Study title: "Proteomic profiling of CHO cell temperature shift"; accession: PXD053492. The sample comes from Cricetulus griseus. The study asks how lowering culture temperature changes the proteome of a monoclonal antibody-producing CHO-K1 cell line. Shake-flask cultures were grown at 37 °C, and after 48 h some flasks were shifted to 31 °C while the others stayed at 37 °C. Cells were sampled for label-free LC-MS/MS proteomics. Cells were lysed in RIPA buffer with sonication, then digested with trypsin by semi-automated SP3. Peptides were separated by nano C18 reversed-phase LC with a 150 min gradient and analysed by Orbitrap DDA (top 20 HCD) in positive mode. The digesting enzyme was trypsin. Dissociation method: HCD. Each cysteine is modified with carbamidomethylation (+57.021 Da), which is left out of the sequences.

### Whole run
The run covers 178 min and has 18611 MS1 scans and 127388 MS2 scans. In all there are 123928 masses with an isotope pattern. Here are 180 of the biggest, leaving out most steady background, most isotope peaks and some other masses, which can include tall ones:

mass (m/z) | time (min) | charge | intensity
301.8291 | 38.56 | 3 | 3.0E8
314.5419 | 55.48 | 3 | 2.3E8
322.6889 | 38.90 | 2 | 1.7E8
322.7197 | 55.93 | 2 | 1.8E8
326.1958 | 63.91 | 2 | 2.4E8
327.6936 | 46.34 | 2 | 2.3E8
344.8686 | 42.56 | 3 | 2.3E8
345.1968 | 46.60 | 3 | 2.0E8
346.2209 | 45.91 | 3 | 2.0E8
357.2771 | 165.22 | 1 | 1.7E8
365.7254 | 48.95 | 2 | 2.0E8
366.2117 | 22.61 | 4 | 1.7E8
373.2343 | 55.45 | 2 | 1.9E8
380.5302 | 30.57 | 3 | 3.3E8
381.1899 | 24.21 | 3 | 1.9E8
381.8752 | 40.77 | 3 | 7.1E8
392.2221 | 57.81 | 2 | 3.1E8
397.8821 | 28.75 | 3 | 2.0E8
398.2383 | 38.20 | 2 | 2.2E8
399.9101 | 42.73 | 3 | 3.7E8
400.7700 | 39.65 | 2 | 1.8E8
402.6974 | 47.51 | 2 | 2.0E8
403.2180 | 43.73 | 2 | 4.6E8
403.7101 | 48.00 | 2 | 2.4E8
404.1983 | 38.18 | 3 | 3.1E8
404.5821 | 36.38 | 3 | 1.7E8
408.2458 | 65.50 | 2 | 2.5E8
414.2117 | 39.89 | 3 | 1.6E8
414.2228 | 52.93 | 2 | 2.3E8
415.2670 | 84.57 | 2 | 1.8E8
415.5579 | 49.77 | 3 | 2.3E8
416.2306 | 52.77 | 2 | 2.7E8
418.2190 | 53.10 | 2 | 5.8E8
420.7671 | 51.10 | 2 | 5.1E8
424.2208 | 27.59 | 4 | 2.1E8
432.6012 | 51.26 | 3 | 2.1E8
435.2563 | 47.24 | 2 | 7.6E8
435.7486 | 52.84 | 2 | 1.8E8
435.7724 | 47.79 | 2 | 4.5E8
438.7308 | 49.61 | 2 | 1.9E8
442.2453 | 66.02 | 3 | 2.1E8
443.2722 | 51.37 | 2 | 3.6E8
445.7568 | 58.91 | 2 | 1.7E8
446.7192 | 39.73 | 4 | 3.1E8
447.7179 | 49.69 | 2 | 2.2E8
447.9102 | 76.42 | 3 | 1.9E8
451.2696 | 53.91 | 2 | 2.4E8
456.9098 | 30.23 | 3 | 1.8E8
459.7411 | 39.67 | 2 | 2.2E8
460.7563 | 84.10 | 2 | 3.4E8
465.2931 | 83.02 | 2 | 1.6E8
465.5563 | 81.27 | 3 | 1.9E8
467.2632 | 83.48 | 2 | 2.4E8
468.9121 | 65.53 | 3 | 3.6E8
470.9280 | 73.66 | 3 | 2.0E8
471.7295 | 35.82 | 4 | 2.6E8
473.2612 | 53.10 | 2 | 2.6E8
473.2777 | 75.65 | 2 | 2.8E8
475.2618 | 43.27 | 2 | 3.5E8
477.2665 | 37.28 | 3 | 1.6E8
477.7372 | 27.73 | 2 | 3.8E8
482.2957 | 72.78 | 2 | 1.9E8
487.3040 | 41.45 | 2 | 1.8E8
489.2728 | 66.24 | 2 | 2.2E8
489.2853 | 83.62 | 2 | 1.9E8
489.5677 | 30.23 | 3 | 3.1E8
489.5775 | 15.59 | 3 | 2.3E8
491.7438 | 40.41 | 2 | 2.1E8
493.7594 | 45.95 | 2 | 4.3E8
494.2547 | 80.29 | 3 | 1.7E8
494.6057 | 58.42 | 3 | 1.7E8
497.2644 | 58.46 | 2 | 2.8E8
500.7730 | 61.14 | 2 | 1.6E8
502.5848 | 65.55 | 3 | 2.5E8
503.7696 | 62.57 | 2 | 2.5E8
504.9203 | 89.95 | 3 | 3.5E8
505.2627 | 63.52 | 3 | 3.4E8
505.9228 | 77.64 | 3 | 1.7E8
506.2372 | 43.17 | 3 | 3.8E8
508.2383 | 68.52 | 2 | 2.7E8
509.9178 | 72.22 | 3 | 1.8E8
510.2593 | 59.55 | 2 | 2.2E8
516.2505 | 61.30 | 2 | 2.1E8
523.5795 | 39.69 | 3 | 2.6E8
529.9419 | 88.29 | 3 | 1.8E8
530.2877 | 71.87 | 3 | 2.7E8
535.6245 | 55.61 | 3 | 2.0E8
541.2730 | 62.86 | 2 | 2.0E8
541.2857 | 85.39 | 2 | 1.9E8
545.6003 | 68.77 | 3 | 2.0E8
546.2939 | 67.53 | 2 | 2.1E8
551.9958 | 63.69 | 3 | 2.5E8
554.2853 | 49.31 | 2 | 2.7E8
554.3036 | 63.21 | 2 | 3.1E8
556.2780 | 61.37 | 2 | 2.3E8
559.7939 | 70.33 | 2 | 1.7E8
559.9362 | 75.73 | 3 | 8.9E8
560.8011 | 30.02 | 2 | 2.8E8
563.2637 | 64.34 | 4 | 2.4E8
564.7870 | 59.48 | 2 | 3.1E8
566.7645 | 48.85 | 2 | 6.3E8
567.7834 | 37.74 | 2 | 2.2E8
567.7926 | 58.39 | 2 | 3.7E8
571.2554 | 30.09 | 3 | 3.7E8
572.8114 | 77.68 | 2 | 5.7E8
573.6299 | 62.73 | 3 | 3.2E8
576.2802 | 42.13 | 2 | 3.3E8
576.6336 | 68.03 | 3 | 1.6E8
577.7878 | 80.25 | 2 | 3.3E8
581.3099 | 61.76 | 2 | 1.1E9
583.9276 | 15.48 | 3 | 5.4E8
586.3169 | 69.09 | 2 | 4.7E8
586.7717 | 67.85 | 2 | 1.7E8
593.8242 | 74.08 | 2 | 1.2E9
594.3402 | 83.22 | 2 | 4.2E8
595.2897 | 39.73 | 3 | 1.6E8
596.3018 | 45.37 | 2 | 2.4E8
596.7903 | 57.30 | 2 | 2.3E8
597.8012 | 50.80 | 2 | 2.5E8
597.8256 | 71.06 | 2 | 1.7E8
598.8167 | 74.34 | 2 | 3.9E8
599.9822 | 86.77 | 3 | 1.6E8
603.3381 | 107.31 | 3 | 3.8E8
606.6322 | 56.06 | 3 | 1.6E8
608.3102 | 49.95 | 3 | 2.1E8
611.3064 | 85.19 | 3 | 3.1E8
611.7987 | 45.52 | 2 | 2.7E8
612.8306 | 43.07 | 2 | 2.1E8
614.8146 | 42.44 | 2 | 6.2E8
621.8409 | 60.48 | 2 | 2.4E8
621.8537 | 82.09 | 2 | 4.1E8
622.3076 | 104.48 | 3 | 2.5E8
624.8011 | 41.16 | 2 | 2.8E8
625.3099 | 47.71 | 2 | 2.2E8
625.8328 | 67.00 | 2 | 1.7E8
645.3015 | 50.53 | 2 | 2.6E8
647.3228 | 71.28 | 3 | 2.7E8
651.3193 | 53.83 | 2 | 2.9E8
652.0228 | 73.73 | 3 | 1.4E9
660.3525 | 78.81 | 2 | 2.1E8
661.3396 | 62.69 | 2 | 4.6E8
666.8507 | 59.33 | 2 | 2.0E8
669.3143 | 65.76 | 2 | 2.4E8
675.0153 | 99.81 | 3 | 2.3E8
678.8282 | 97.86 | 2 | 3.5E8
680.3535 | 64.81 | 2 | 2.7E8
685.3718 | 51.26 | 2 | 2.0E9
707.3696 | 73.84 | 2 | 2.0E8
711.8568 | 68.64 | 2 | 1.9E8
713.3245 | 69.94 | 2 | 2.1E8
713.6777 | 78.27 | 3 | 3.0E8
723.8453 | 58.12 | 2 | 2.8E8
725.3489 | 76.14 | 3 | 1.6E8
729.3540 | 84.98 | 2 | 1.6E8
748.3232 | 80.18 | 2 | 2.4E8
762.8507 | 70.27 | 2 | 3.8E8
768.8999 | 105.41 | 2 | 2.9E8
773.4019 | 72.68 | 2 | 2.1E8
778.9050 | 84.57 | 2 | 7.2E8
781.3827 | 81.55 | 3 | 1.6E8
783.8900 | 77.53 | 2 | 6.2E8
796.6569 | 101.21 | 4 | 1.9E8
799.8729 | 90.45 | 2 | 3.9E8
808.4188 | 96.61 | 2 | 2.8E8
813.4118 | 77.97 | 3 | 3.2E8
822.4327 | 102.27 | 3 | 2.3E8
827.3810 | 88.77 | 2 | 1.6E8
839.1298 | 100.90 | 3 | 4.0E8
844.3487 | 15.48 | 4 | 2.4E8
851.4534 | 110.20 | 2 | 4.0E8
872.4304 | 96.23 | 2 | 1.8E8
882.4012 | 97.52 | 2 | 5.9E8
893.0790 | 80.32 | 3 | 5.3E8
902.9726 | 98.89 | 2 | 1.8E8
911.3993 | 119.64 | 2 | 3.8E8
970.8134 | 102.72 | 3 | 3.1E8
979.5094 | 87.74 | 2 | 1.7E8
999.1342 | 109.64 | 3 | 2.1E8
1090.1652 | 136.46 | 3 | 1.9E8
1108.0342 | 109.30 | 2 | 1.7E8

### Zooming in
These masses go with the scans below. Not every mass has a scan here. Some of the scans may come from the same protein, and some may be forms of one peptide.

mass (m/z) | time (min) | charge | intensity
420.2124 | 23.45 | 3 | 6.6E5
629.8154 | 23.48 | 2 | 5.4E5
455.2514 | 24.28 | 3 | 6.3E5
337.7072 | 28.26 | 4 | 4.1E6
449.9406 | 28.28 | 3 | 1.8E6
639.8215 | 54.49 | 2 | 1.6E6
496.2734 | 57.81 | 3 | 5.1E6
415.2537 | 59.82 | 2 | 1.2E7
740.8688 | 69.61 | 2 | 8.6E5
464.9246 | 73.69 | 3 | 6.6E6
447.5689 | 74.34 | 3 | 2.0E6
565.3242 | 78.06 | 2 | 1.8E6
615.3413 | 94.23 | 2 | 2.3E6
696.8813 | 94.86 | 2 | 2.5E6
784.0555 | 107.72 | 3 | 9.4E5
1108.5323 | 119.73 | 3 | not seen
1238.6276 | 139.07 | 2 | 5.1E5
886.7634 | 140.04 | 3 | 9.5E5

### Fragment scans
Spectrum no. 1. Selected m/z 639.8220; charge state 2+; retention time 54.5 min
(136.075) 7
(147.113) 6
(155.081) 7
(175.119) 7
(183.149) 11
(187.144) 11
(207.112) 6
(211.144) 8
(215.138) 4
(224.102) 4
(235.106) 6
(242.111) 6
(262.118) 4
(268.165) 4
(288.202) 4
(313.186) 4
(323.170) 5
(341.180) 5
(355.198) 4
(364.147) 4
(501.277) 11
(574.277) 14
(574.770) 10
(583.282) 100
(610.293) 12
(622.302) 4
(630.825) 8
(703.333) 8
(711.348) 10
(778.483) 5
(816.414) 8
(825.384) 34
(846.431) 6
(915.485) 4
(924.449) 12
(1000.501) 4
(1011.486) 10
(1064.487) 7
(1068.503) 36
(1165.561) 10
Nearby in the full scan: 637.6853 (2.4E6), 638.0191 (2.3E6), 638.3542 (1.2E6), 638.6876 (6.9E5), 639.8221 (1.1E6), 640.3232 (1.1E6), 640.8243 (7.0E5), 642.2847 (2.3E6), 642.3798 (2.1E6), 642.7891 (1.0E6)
Fragment assignments: y(1)+ = 175.119, y(5)+ = 610.293, y(6)+ = 711.348, y(7)+ = 825.384, y(8)+ = 924.449, y(9)+ = 1011.486, y(10)+ = 1068.503, y(11)+ = 1165.561, y(11)++ = 583.282, b(2)+ = 211.144, b(3)+ = 268.165, b(4)+ = 355.198, y(11)-H2O++ = 574.277, y(11)-NH3++ = 574.770, a(2)+ = 183.149, precursor-H2O++ = 630.825, internal PG = 155.081, internal SF-CO = 207.112, internal PGS-H2O = 224.102, internal SF = 235.106, internal PGS = 242.111, internal FN = 262.118, internal PGSV = 341.180
ID: LPGSVNTSFNSR (very strong)
Protein: DNA excision repair protein ERCC-6-like (Ercc6l, G3I0H1)

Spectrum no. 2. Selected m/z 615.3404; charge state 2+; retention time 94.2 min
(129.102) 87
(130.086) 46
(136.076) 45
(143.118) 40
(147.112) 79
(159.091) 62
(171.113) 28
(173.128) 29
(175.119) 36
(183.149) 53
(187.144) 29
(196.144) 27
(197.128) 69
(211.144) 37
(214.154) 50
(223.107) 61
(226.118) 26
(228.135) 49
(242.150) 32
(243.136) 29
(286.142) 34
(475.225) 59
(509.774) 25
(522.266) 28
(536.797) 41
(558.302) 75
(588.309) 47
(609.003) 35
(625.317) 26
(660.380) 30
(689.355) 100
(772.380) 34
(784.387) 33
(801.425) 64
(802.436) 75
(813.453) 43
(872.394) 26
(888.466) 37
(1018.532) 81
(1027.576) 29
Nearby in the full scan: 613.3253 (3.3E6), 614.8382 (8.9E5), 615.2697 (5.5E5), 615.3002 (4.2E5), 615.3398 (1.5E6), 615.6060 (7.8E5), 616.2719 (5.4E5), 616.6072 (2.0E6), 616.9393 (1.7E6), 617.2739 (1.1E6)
Fragment assignments: y(1)+ = 147.112, y(7)+ = 813.453, y(9)+ = 1027.576, y(1)-H2O+ = 129.102, y(1)-NH3+ = 130.086, b(3)-H2O+ = 286.142
ID: TTTLATSIFFK (strong)
Protein: Dedicator of cytokinesis protein 8 isoform X2 (Dock8, A0A9J7JGN6)

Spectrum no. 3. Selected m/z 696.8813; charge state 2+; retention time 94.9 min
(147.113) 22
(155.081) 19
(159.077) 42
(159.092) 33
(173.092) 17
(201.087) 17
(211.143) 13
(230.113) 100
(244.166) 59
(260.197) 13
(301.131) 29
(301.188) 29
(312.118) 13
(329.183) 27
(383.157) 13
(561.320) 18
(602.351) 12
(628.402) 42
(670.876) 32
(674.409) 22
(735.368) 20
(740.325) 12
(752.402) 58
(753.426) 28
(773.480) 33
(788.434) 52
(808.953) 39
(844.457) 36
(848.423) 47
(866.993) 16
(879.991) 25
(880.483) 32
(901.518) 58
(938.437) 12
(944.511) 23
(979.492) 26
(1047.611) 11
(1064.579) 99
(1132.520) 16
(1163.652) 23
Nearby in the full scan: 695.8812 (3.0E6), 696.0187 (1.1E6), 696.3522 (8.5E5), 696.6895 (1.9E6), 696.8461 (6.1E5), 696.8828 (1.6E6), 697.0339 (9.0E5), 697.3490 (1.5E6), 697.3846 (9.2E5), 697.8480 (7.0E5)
Fragment assignments: y(1)+ = 147.113, y(2)+ = 260.197, y(6)+ = 628.402, y(7)+ = 788.434, y(8)+ = 901.518, y(9)+ = 1064.579, y(10)+ = 1163.652, b(2)+ = 159.077, b(3)+ = 230.113, b(4)+ = 329.183, a(4)+ = 301.188
ID: TGAVYLCPLSALK (very strong)
Protein: Integrin alpha 3 (Itga3, A0A8C2MSN1)

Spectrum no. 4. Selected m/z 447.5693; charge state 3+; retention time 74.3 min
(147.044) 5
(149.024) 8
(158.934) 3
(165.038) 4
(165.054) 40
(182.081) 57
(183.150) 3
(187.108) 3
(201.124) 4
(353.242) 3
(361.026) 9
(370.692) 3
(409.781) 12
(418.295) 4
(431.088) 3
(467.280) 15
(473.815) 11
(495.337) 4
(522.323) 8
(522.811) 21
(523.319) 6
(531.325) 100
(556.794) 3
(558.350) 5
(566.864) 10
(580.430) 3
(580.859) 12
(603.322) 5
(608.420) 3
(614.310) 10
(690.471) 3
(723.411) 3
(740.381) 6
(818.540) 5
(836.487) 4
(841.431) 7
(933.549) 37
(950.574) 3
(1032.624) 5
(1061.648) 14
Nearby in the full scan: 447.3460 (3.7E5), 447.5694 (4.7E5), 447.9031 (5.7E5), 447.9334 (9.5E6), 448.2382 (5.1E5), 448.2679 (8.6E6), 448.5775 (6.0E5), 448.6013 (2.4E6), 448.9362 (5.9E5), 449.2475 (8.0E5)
Fragment assignments: y(4)+ = 603.322, y(5)+ = 740.381, y(5)++ = 370.692, y(6)+ = 841.431, y(9)++ = 556.794, y(10)++ = 614.310, a(2)+ = 201.124
ID: IDGTITHLWER (strong)
Protein: DNA excision repair protein ERCC-6-like (Ercc6l, G3I0H1)

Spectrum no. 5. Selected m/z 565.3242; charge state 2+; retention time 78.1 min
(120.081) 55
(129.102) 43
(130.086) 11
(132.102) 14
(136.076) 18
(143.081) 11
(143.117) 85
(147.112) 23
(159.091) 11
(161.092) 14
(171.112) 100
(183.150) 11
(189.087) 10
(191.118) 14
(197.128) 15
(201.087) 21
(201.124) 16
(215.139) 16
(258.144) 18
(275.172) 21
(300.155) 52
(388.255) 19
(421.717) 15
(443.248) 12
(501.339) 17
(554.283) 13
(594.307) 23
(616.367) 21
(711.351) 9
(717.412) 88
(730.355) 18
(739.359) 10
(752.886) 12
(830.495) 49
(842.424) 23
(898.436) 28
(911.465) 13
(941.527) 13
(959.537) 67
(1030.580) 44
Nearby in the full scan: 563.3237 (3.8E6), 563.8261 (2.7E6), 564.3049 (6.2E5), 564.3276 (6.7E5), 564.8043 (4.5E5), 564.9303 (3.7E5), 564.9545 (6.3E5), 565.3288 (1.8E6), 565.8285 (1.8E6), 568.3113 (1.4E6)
Fragment assignments: y(1)+ = 147.112, y(2)+ = 275.172, y(3)+ = 388.255, y(4)+ = 501.339, y(5)+ = 616.367, y(6)+ = 717.412, y(7)+ = 830.495, y(8)+ = 959.537, y(9)+ = 1030.580, b(2)+ = 171.112, b(3)+ = 300.155, y(1)-H2O+ = 129.102, y(1)-NH3+ = 130.086, y(2)-NH3+ = 258.144, y(8)-H2O+ = 941.527, a(2)+ = 143.117, internal IT-H2O = 197.128, internal AE = 201.087, internal IT = 215.139, internal ITDL = 443.248
ID: VAEITDLIQK (very strong)
Protein: Exosome complex component RRP45 (Exosc9, A0A061IRB6)

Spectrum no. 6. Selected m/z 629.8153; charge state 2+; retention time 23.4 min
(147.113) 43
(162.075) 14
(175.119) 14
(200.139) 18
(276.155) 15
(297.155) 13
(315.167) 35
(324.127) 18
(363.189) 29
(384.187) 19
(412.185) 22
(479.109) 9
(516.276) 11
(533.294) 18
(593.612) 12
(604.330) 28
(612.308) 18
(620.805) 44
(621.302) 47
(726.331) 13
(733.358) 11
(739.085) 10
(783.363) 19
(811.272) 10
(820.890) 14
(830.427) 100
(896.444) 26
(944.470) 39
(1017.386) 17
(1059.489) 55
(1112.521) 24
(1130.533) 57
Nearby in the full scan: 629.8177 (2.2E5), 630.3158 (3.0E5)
Fragment assignments: y(1)+ = 147.113, y(2)+ = 276.155, y(3)+ = 363.189, y(5)+ = 533.294, y(6)+ = 604.330, y(8)+ = 830.427, y(9)+ = 944.470, y(10)+ = 1059.489, y(11)+ = 1130.533, b(2)+ = 200.139, b(3)+ = 315.167, b(8)+ = 783.363, b(9)+ = 896.444, b(11)+ = 1112.521, b(3)-H2O+ = 297.155, b(4)-NH3+ = 412.185, precursor-H2O++ = 620.805, precursor-NH3++ = 621.302
ID: KADNPEAGLSEK (very strong)
Protein: DNA excision repair protein ERCC-6-like (Ercc6l, G3I0H1)

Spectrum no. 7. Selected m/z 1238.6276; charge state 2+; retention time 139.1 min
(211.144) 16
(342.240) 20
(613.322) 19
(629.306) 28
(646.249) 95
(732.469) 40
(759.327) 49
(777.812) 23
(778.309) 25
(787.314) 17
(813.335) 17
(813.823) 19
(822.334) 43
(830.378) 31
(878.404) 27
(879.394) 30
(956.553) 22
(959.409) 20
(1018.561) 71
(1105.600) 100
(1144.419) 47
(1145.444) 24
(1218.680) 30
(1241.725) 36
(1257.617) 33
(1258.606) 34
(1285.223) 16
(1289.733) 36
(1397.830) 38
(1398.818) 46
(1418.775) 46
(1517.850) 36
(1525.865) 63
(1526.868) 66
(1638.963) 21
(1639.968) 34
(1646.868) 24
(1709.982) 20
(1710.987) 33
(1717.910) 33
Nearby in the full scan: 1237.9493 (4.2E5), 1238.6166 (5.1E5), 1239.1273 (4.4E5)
Fragment assignments: y(9)+ = 1018.561, y(10)+ = 1105.600, y(11)+ = 1218.680, y(12)+ = 1289.733, y(13)+ = 1418.775, y(14)+ = 1517.850, y(15)+ = 1646.868, y(16)+ = 1717.910, b(6)+ = 646.249, b(7)+ = 759.327, b(8)+ = 830.378, b(9)+ = 959.409, b(8)-NH3+ = 813.335
ID: [Acetyl]-MEASQGLAEVEALSPQLAASYLR (strong)
Protein: DNA excision repair protein ERCC-6-like (Ercc6l, G3I0H1)

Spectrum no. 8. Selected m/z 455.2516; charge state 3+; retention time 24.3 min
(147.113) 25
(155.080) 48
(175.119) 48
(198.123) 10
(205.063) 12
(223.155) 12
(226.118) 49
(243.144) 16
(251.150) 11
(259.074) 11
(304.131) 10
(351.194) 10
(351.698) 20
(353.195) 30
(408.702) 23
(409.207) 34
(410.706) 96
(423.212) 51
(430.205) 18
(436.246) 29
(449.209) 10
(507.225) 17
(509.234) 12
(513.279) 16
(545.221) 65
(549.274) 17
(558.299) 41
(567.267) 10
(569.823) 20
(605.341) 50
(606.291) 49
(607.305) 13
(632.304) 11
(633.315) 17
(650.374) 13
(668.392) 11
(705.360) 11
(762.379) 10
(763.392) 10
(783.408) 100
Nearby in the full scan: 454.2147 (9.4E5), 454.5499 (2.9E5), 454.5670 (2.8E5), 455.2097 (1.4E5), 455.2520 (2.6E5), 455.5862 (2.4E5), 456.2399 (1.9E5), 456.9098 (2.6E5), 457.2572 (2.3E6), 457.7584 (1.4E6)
Fragment assignments: y(1)+ = 175.119, y(5)+ = 558.299, y(7)+ = 783.408, y(9)++ = 513.279, y(10)++ = 569.823, y(11)++ = 605.341, y(12)+++ = 436.246, b(2)+ = 155.080, b(3)+ = 226.118, a(3)+ = 198.123
ID: GPALNKPQPQASR (very strong)
Protein: DNA excision repair protein ERCC-6-like (Ercc6l, G3I0H1)

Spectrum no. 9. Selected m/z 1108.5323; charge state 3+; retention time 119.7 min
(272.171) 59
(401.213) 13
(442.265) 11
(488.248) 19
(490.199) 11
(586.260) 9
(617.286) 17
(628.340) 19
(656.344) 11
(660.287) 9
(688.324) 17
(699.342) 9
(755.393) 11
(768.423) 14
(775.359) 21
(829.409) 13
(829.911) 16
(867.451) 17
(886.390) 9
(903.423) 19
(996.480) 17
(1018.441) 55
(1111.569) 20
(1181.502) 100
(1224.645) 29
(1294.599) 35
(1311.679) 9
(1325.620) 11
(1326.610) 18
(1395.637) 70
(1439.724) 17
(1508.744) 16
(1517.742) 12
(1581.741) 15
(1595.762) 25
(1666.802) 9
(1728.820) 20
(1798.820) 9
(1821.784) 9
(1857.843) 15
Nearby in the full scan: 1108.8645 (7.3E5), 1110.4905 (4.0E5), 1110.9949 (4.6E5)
Fragment assignments: y(2)+ = 272.171, y(3)+ = 401.213, y(4)+ = 488.248, y(5)+ = 617.286, y(6)+ = 688.324, y(7)+ = 775.359, y(8)+ = 903.423, y(9)+ = 1018.441, y(10)+ = 1181.502, y(11)+ = 1294.599, y(12)+ = 1395.637, y(13)+ = 1508.744, y(14)+ = 1595.762, y(15)+ = 1666.802, b(4)+ = 442.265, b(7)+ = 768.423, b(10)+ = 1111.569, b(11)+ = 1224.645, b(12)+ = 1311.679, b(16)+ = 1728.820, y(8)-NH3+ = 886.390
ID: LLTNPTQVEDISSQMASITIYDQSAESEPR (very strong)
Protein: DNA excision repair protein ERCC-6-like (Ercc6l, G3I0H1)

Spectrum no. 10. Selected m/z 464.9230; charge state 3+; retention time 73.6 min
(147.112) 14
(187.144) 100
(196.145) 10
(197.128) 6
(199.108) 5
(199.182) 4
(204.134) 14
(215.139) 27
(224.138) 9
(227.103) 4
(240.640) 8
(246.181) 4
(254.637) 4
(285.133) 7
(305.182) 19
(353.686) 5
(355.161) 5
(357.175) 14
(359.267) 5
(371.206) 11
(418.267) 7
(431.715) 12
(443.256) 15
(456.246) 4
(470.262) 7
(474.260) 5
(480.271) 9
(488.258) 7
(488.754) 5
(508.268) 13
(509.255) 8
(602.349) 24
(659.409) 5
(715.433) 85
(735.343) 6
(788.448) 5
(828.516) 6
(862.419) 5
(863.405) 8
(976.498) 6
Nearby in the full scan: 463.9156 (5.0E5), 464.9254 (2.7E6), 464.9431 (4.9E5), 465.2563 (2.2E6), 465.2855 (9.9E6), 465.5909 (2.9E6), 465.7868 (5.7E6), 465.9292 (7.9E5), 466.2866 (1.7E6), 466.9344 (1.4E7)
Fragment assignments: y(1)+ = 147.112, y(4)+ = 418.267, y(7)+ = 788.448, b(8)+ = 862.419
ID: TGAVYLCPLSALK (moderate); KQCTRVTTLTGK (very weak)
Protein: Integrin alpha 3 (Itga3, A0A8C2MSN1), if the peptide is right

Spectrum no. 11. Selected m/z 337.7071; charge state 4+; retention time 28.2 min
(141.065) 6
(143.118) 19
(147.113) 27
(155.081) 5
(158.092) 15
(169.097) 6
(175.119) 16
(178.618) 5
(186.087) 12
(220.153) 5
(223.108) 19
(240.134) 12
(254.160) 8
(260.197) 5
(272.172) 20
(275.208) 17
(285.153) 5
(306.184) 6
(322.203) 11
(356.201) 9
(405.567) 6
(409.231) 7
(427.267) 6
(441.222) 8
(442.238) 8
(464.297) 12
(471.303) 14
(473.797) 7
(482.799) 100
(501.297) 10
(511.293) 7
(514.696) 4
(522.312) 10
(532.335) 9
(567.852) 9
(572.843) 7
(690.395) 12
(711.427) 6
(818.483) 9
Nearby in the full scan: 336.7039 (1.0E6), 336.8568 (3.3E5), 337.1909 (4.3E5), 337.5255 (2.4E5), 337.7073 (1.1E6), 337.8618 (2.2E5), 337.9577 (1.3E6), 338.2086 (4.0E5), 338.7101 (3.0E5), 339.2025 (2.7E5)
Fragment assignments: y(1)+ = 147.113, y(2)+ = 275.208, y(4)+ = 501.297, y(6)+ = 711.427, y(8)++ = 482.799, y(8)+++ = 322.203, y(9)++ = 532.335, y(10)++ = 567.852, b(3)+ = 285.153, y(8)-H2O++ = 473.797, internal NA-CO = 158.092, internal NA = 186.087, internal PR = 254.160, internal PRPI = 464.297, internal PRPIPE = 690.395
ID: VNAVPRPIPEKK (very strong)
Protein: Transmembrane 9 superfamily member (Tm9sf3, A0A8C2MUU4)

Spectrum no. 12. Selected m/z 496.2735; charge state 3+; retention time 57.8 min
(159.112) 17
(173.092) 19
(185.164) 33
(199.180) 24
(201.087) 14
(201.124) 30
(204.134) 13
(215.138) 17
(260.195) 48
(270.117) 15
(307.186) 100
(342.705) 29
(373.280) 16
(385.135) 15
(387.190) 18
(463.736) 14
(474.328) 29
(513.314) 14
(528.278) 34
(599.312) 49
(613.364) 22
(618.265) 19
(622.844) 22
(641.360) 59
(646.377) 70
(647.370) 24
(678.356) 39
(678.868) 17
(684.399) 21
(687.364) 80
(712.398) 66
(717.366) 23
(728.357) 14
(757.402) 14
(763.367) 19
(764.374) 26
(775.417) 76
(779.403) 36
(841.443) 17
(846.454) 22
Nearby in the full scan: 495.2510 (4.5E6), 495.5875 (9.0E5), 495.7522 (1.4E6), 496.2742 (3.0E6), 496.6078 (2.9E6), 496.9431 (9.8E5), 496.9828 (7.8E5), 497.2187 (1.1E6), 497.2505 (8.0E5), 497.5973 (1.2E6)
Fragment assignments: y(2)+ = 260.195, y(3)+ = 373.280, y(4)+ = 474.328, y(6)+ = 646.377, y(7)+ = 775.417, y(8)+ = 846.454, y(11)++ = 622.844, y(12)++ = 687.364, b(4)+ = 528.278, b(5)+ = 641.360, b(6)+ = 712.398, b(7)+ = 841.443, y(7)-H2O+ = 757.402, y(12)-H2O++ = 678.356, a(2)+ = 215.138, a(5)+ = 613.364, a(6)+ = 684.399, internal AE-CO = 173.092, internal AE = 201.087, internal GDTI = 387.190
ID: IERELAEGDTILK (very strong)
Protein: ATP synthase F(0) complex subunit e, mitochondrial (Atp5me, G3HED9)

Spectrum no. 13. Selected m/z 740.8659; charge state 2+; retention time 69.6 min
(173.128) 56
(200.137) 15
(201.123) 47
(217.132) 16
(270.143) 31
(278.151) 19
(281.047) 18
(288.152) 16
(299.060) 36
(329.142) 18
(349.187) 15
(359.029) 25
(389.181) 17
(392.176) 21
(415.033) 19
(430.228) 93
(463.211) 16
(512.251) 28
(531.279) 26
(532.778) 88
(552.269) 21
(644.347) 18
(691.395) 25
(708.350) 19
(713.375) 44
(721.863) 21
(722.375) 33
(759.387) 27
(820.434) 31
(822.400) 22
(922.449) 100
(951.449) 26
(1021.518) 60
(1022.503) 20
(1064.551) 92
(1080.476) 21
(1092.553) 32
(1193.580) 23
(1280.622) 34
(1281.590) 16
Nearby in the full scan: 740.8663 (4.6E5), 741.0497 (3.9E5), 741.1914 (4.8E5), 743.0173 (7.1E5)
Fragment assignments: y(5)+ = 552.269, y(7)+ = 708.350, y(8)+ = 822.400, y(9)+ = 951.449, y(10)+ = 1080.476, y(11)+ = 1193.580, y(12)+ = 1280.622, b(2)+ = 201.123, b(3)+ = 288.152, b(3)-H2O+ = 270.143, a(2)+ = 173.128
ID: SLSLEENGVGSNFK (strong)
Protein: Dedicator of cytokinesis protein 8 isoform X2 (Dock8, A0A9J7JGN6)

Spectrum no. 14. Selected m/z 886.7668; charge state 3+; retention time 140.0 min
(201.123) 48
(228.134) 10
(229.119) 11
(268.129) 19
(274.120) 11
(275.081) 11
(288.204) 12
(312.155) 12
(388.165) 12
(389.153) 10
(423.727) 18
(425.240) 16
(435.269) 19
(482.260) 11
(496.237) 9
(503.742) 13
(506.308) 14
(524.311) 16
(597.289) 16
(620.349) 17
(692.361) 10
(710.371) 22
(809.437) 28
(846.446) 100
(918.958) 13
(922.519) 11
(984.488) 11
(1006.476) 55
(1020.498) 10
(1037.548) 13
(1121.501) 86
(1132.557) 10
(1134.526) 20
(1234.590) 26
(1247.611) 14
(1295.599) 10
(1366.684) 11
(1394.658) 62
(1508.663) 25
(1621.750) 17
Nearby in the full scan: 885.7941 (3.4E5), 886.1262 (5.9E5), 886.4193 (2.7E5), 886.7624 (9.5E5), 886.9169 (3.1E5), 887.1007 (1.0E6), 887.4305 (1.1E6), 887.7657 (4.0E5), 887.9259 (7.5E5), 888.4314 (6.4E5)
Fragment assignments: y(2)+ = 288.204, y(3)+ = 435.269, y(4)+ = 506.308, y(5)+ = 620.349, y(7)+ = 846.446, y(7)++ = 423.727, y(8)+ = 1006.476, y(8)++ = 503.742, y(9)+ = 1121.501, y(10)+ = 1234.590, y(12)+ = 1508.663, y(13)+ = 1621.750, b(2)+ = 229.119, b(7)+ = 710.371, b(10)+ = 1037.548, b(5)-H2O+ = 496.237, b(7)-H2O+ = 692.361, a(2)+ = 201.123, internal IN = 228.134, internal CL = 274.120, internal NC = 275.081, internal PVD = 312.155, internal INC = 388.165, internal PVDL = 425.240, internal PTSPV = 482.260, internal PVDLV = 524.311, internal PTSPVD = 597.289
ID: DLPTSPVDLVINCLDCPENAFLR (very strong)
Protein: Enhancer of mRNA-decapping protein 3 (Edc3, G3HEH3)

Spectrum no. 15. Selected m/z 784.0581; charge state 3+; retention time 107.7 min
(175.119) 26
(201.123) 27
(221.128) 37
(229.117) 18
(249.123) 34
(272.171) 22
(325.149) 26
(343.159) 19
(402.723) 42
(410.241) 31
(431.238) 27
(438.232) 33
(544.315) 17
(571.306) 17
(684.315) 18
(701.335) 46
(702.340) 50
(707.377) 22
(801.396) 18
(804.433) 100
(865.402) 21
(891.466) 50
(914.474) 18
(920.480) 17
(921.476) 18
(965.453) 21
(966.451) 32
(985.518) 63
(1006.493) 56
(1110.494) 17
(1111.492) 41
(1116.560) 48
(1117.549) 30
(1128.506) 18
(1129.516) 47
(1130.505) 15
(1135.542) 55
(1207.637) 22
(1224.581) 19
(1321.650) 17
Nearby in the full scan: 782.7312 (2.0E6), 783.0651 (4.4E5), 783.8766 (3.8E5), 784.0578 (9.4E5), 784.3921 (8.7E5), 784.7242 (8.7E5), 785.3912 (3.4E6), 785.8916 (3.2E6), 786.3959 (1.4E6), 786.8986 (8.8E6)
Fragment assignments: y(1)+ = 175.119, y(3)+ = 431.238, y(4)+ = 544.315, y(5)+ = 707.377, y(6)+ = 804.433, y(6)++ = 402.723, y(7)+ = 891.466, y(8)+ = 1006.493, y(9)+ = 1135.542, b(2)+ = 229.117, b(7)+ = 801.396, b(8)+ = 914.474, b(9)+ = 985.518, b(10)+ = 1116.560, y(9)-H2O+ = 1117.549, a(2)+ = 201.123
ID: DLSVKEELAMVEDSPYIQQR (very strong)
Protein: DNA excision repair protein ERCC-6-like (Ercc6l, G3I0H1)

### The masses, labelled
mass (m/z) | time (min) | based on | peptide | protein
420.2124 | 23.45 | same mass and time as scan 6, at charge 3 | KADNPEAGLSEK | Ercc6l
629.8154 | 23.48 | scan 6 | KADNPEAGLSEK | Ercc6l
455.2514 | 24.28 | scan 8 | GPALNKPQPQASR | Ercc6l
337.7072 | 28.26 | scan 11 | VNAVPRPIPEKK | Tm9sf3
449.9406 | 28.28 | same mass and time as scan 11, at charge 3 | VNAVPRPIPEKK | Tm9sf3
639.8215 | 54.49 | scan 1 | LPGSVNTSFNSR | Ercc6l
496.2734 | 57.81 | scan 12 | IERELAEGDTILK | Atp5me
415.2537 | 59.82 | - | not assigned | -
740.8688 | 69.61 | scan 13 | SLSLEENGVGSNFK | Dock8
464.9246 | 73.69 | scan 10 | TGAVYLCPLSALK (uncertain) | Itga3, if the peptide is right
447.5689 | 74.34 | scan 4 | IDGTITHLWER | Ercc6l
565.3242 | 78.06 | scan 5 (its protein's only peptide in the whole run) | VAEITDLIQK | Exosc9 (rests on one peptide)
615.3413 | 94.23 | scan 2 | TTTLATSIFFK | Dock8
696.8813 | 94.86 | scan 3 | TGAVYLCPLSALK | Itga3
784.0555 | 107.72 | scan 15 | DLSVKEELAMVEDSPYIQQR | Ercc6l
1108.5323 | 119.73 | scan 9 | LLTNPTQVEDISSQMASITIYDQSAESEPR | Ercc6l
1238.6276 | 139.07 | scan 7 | [Acetyl]-MEASQGLAEVEALSPQLAASYLR | Ercc6l
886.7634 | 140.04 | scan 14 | DLPTSPVDLVINCLDCPENAFLR | Edc3

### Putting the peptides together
- Scans 1, 4, 6, 7, 8, 9 and 15: 7 peptides of DNA excision repair protein ERCC-6-like (Ercc6l, G3I0H1). These scans cover residues 1-23, 341-352, 512-522, 687-706, 746-788 and 1081-1092 of its 1249 residues.
- Scans 2 and 13: 2 peptides of Dedicator of cytokinesis protein 8 isoform X2 (Dock8, A0A9J7JGN6). These scans cover residues 449-473 of its 2127 residues.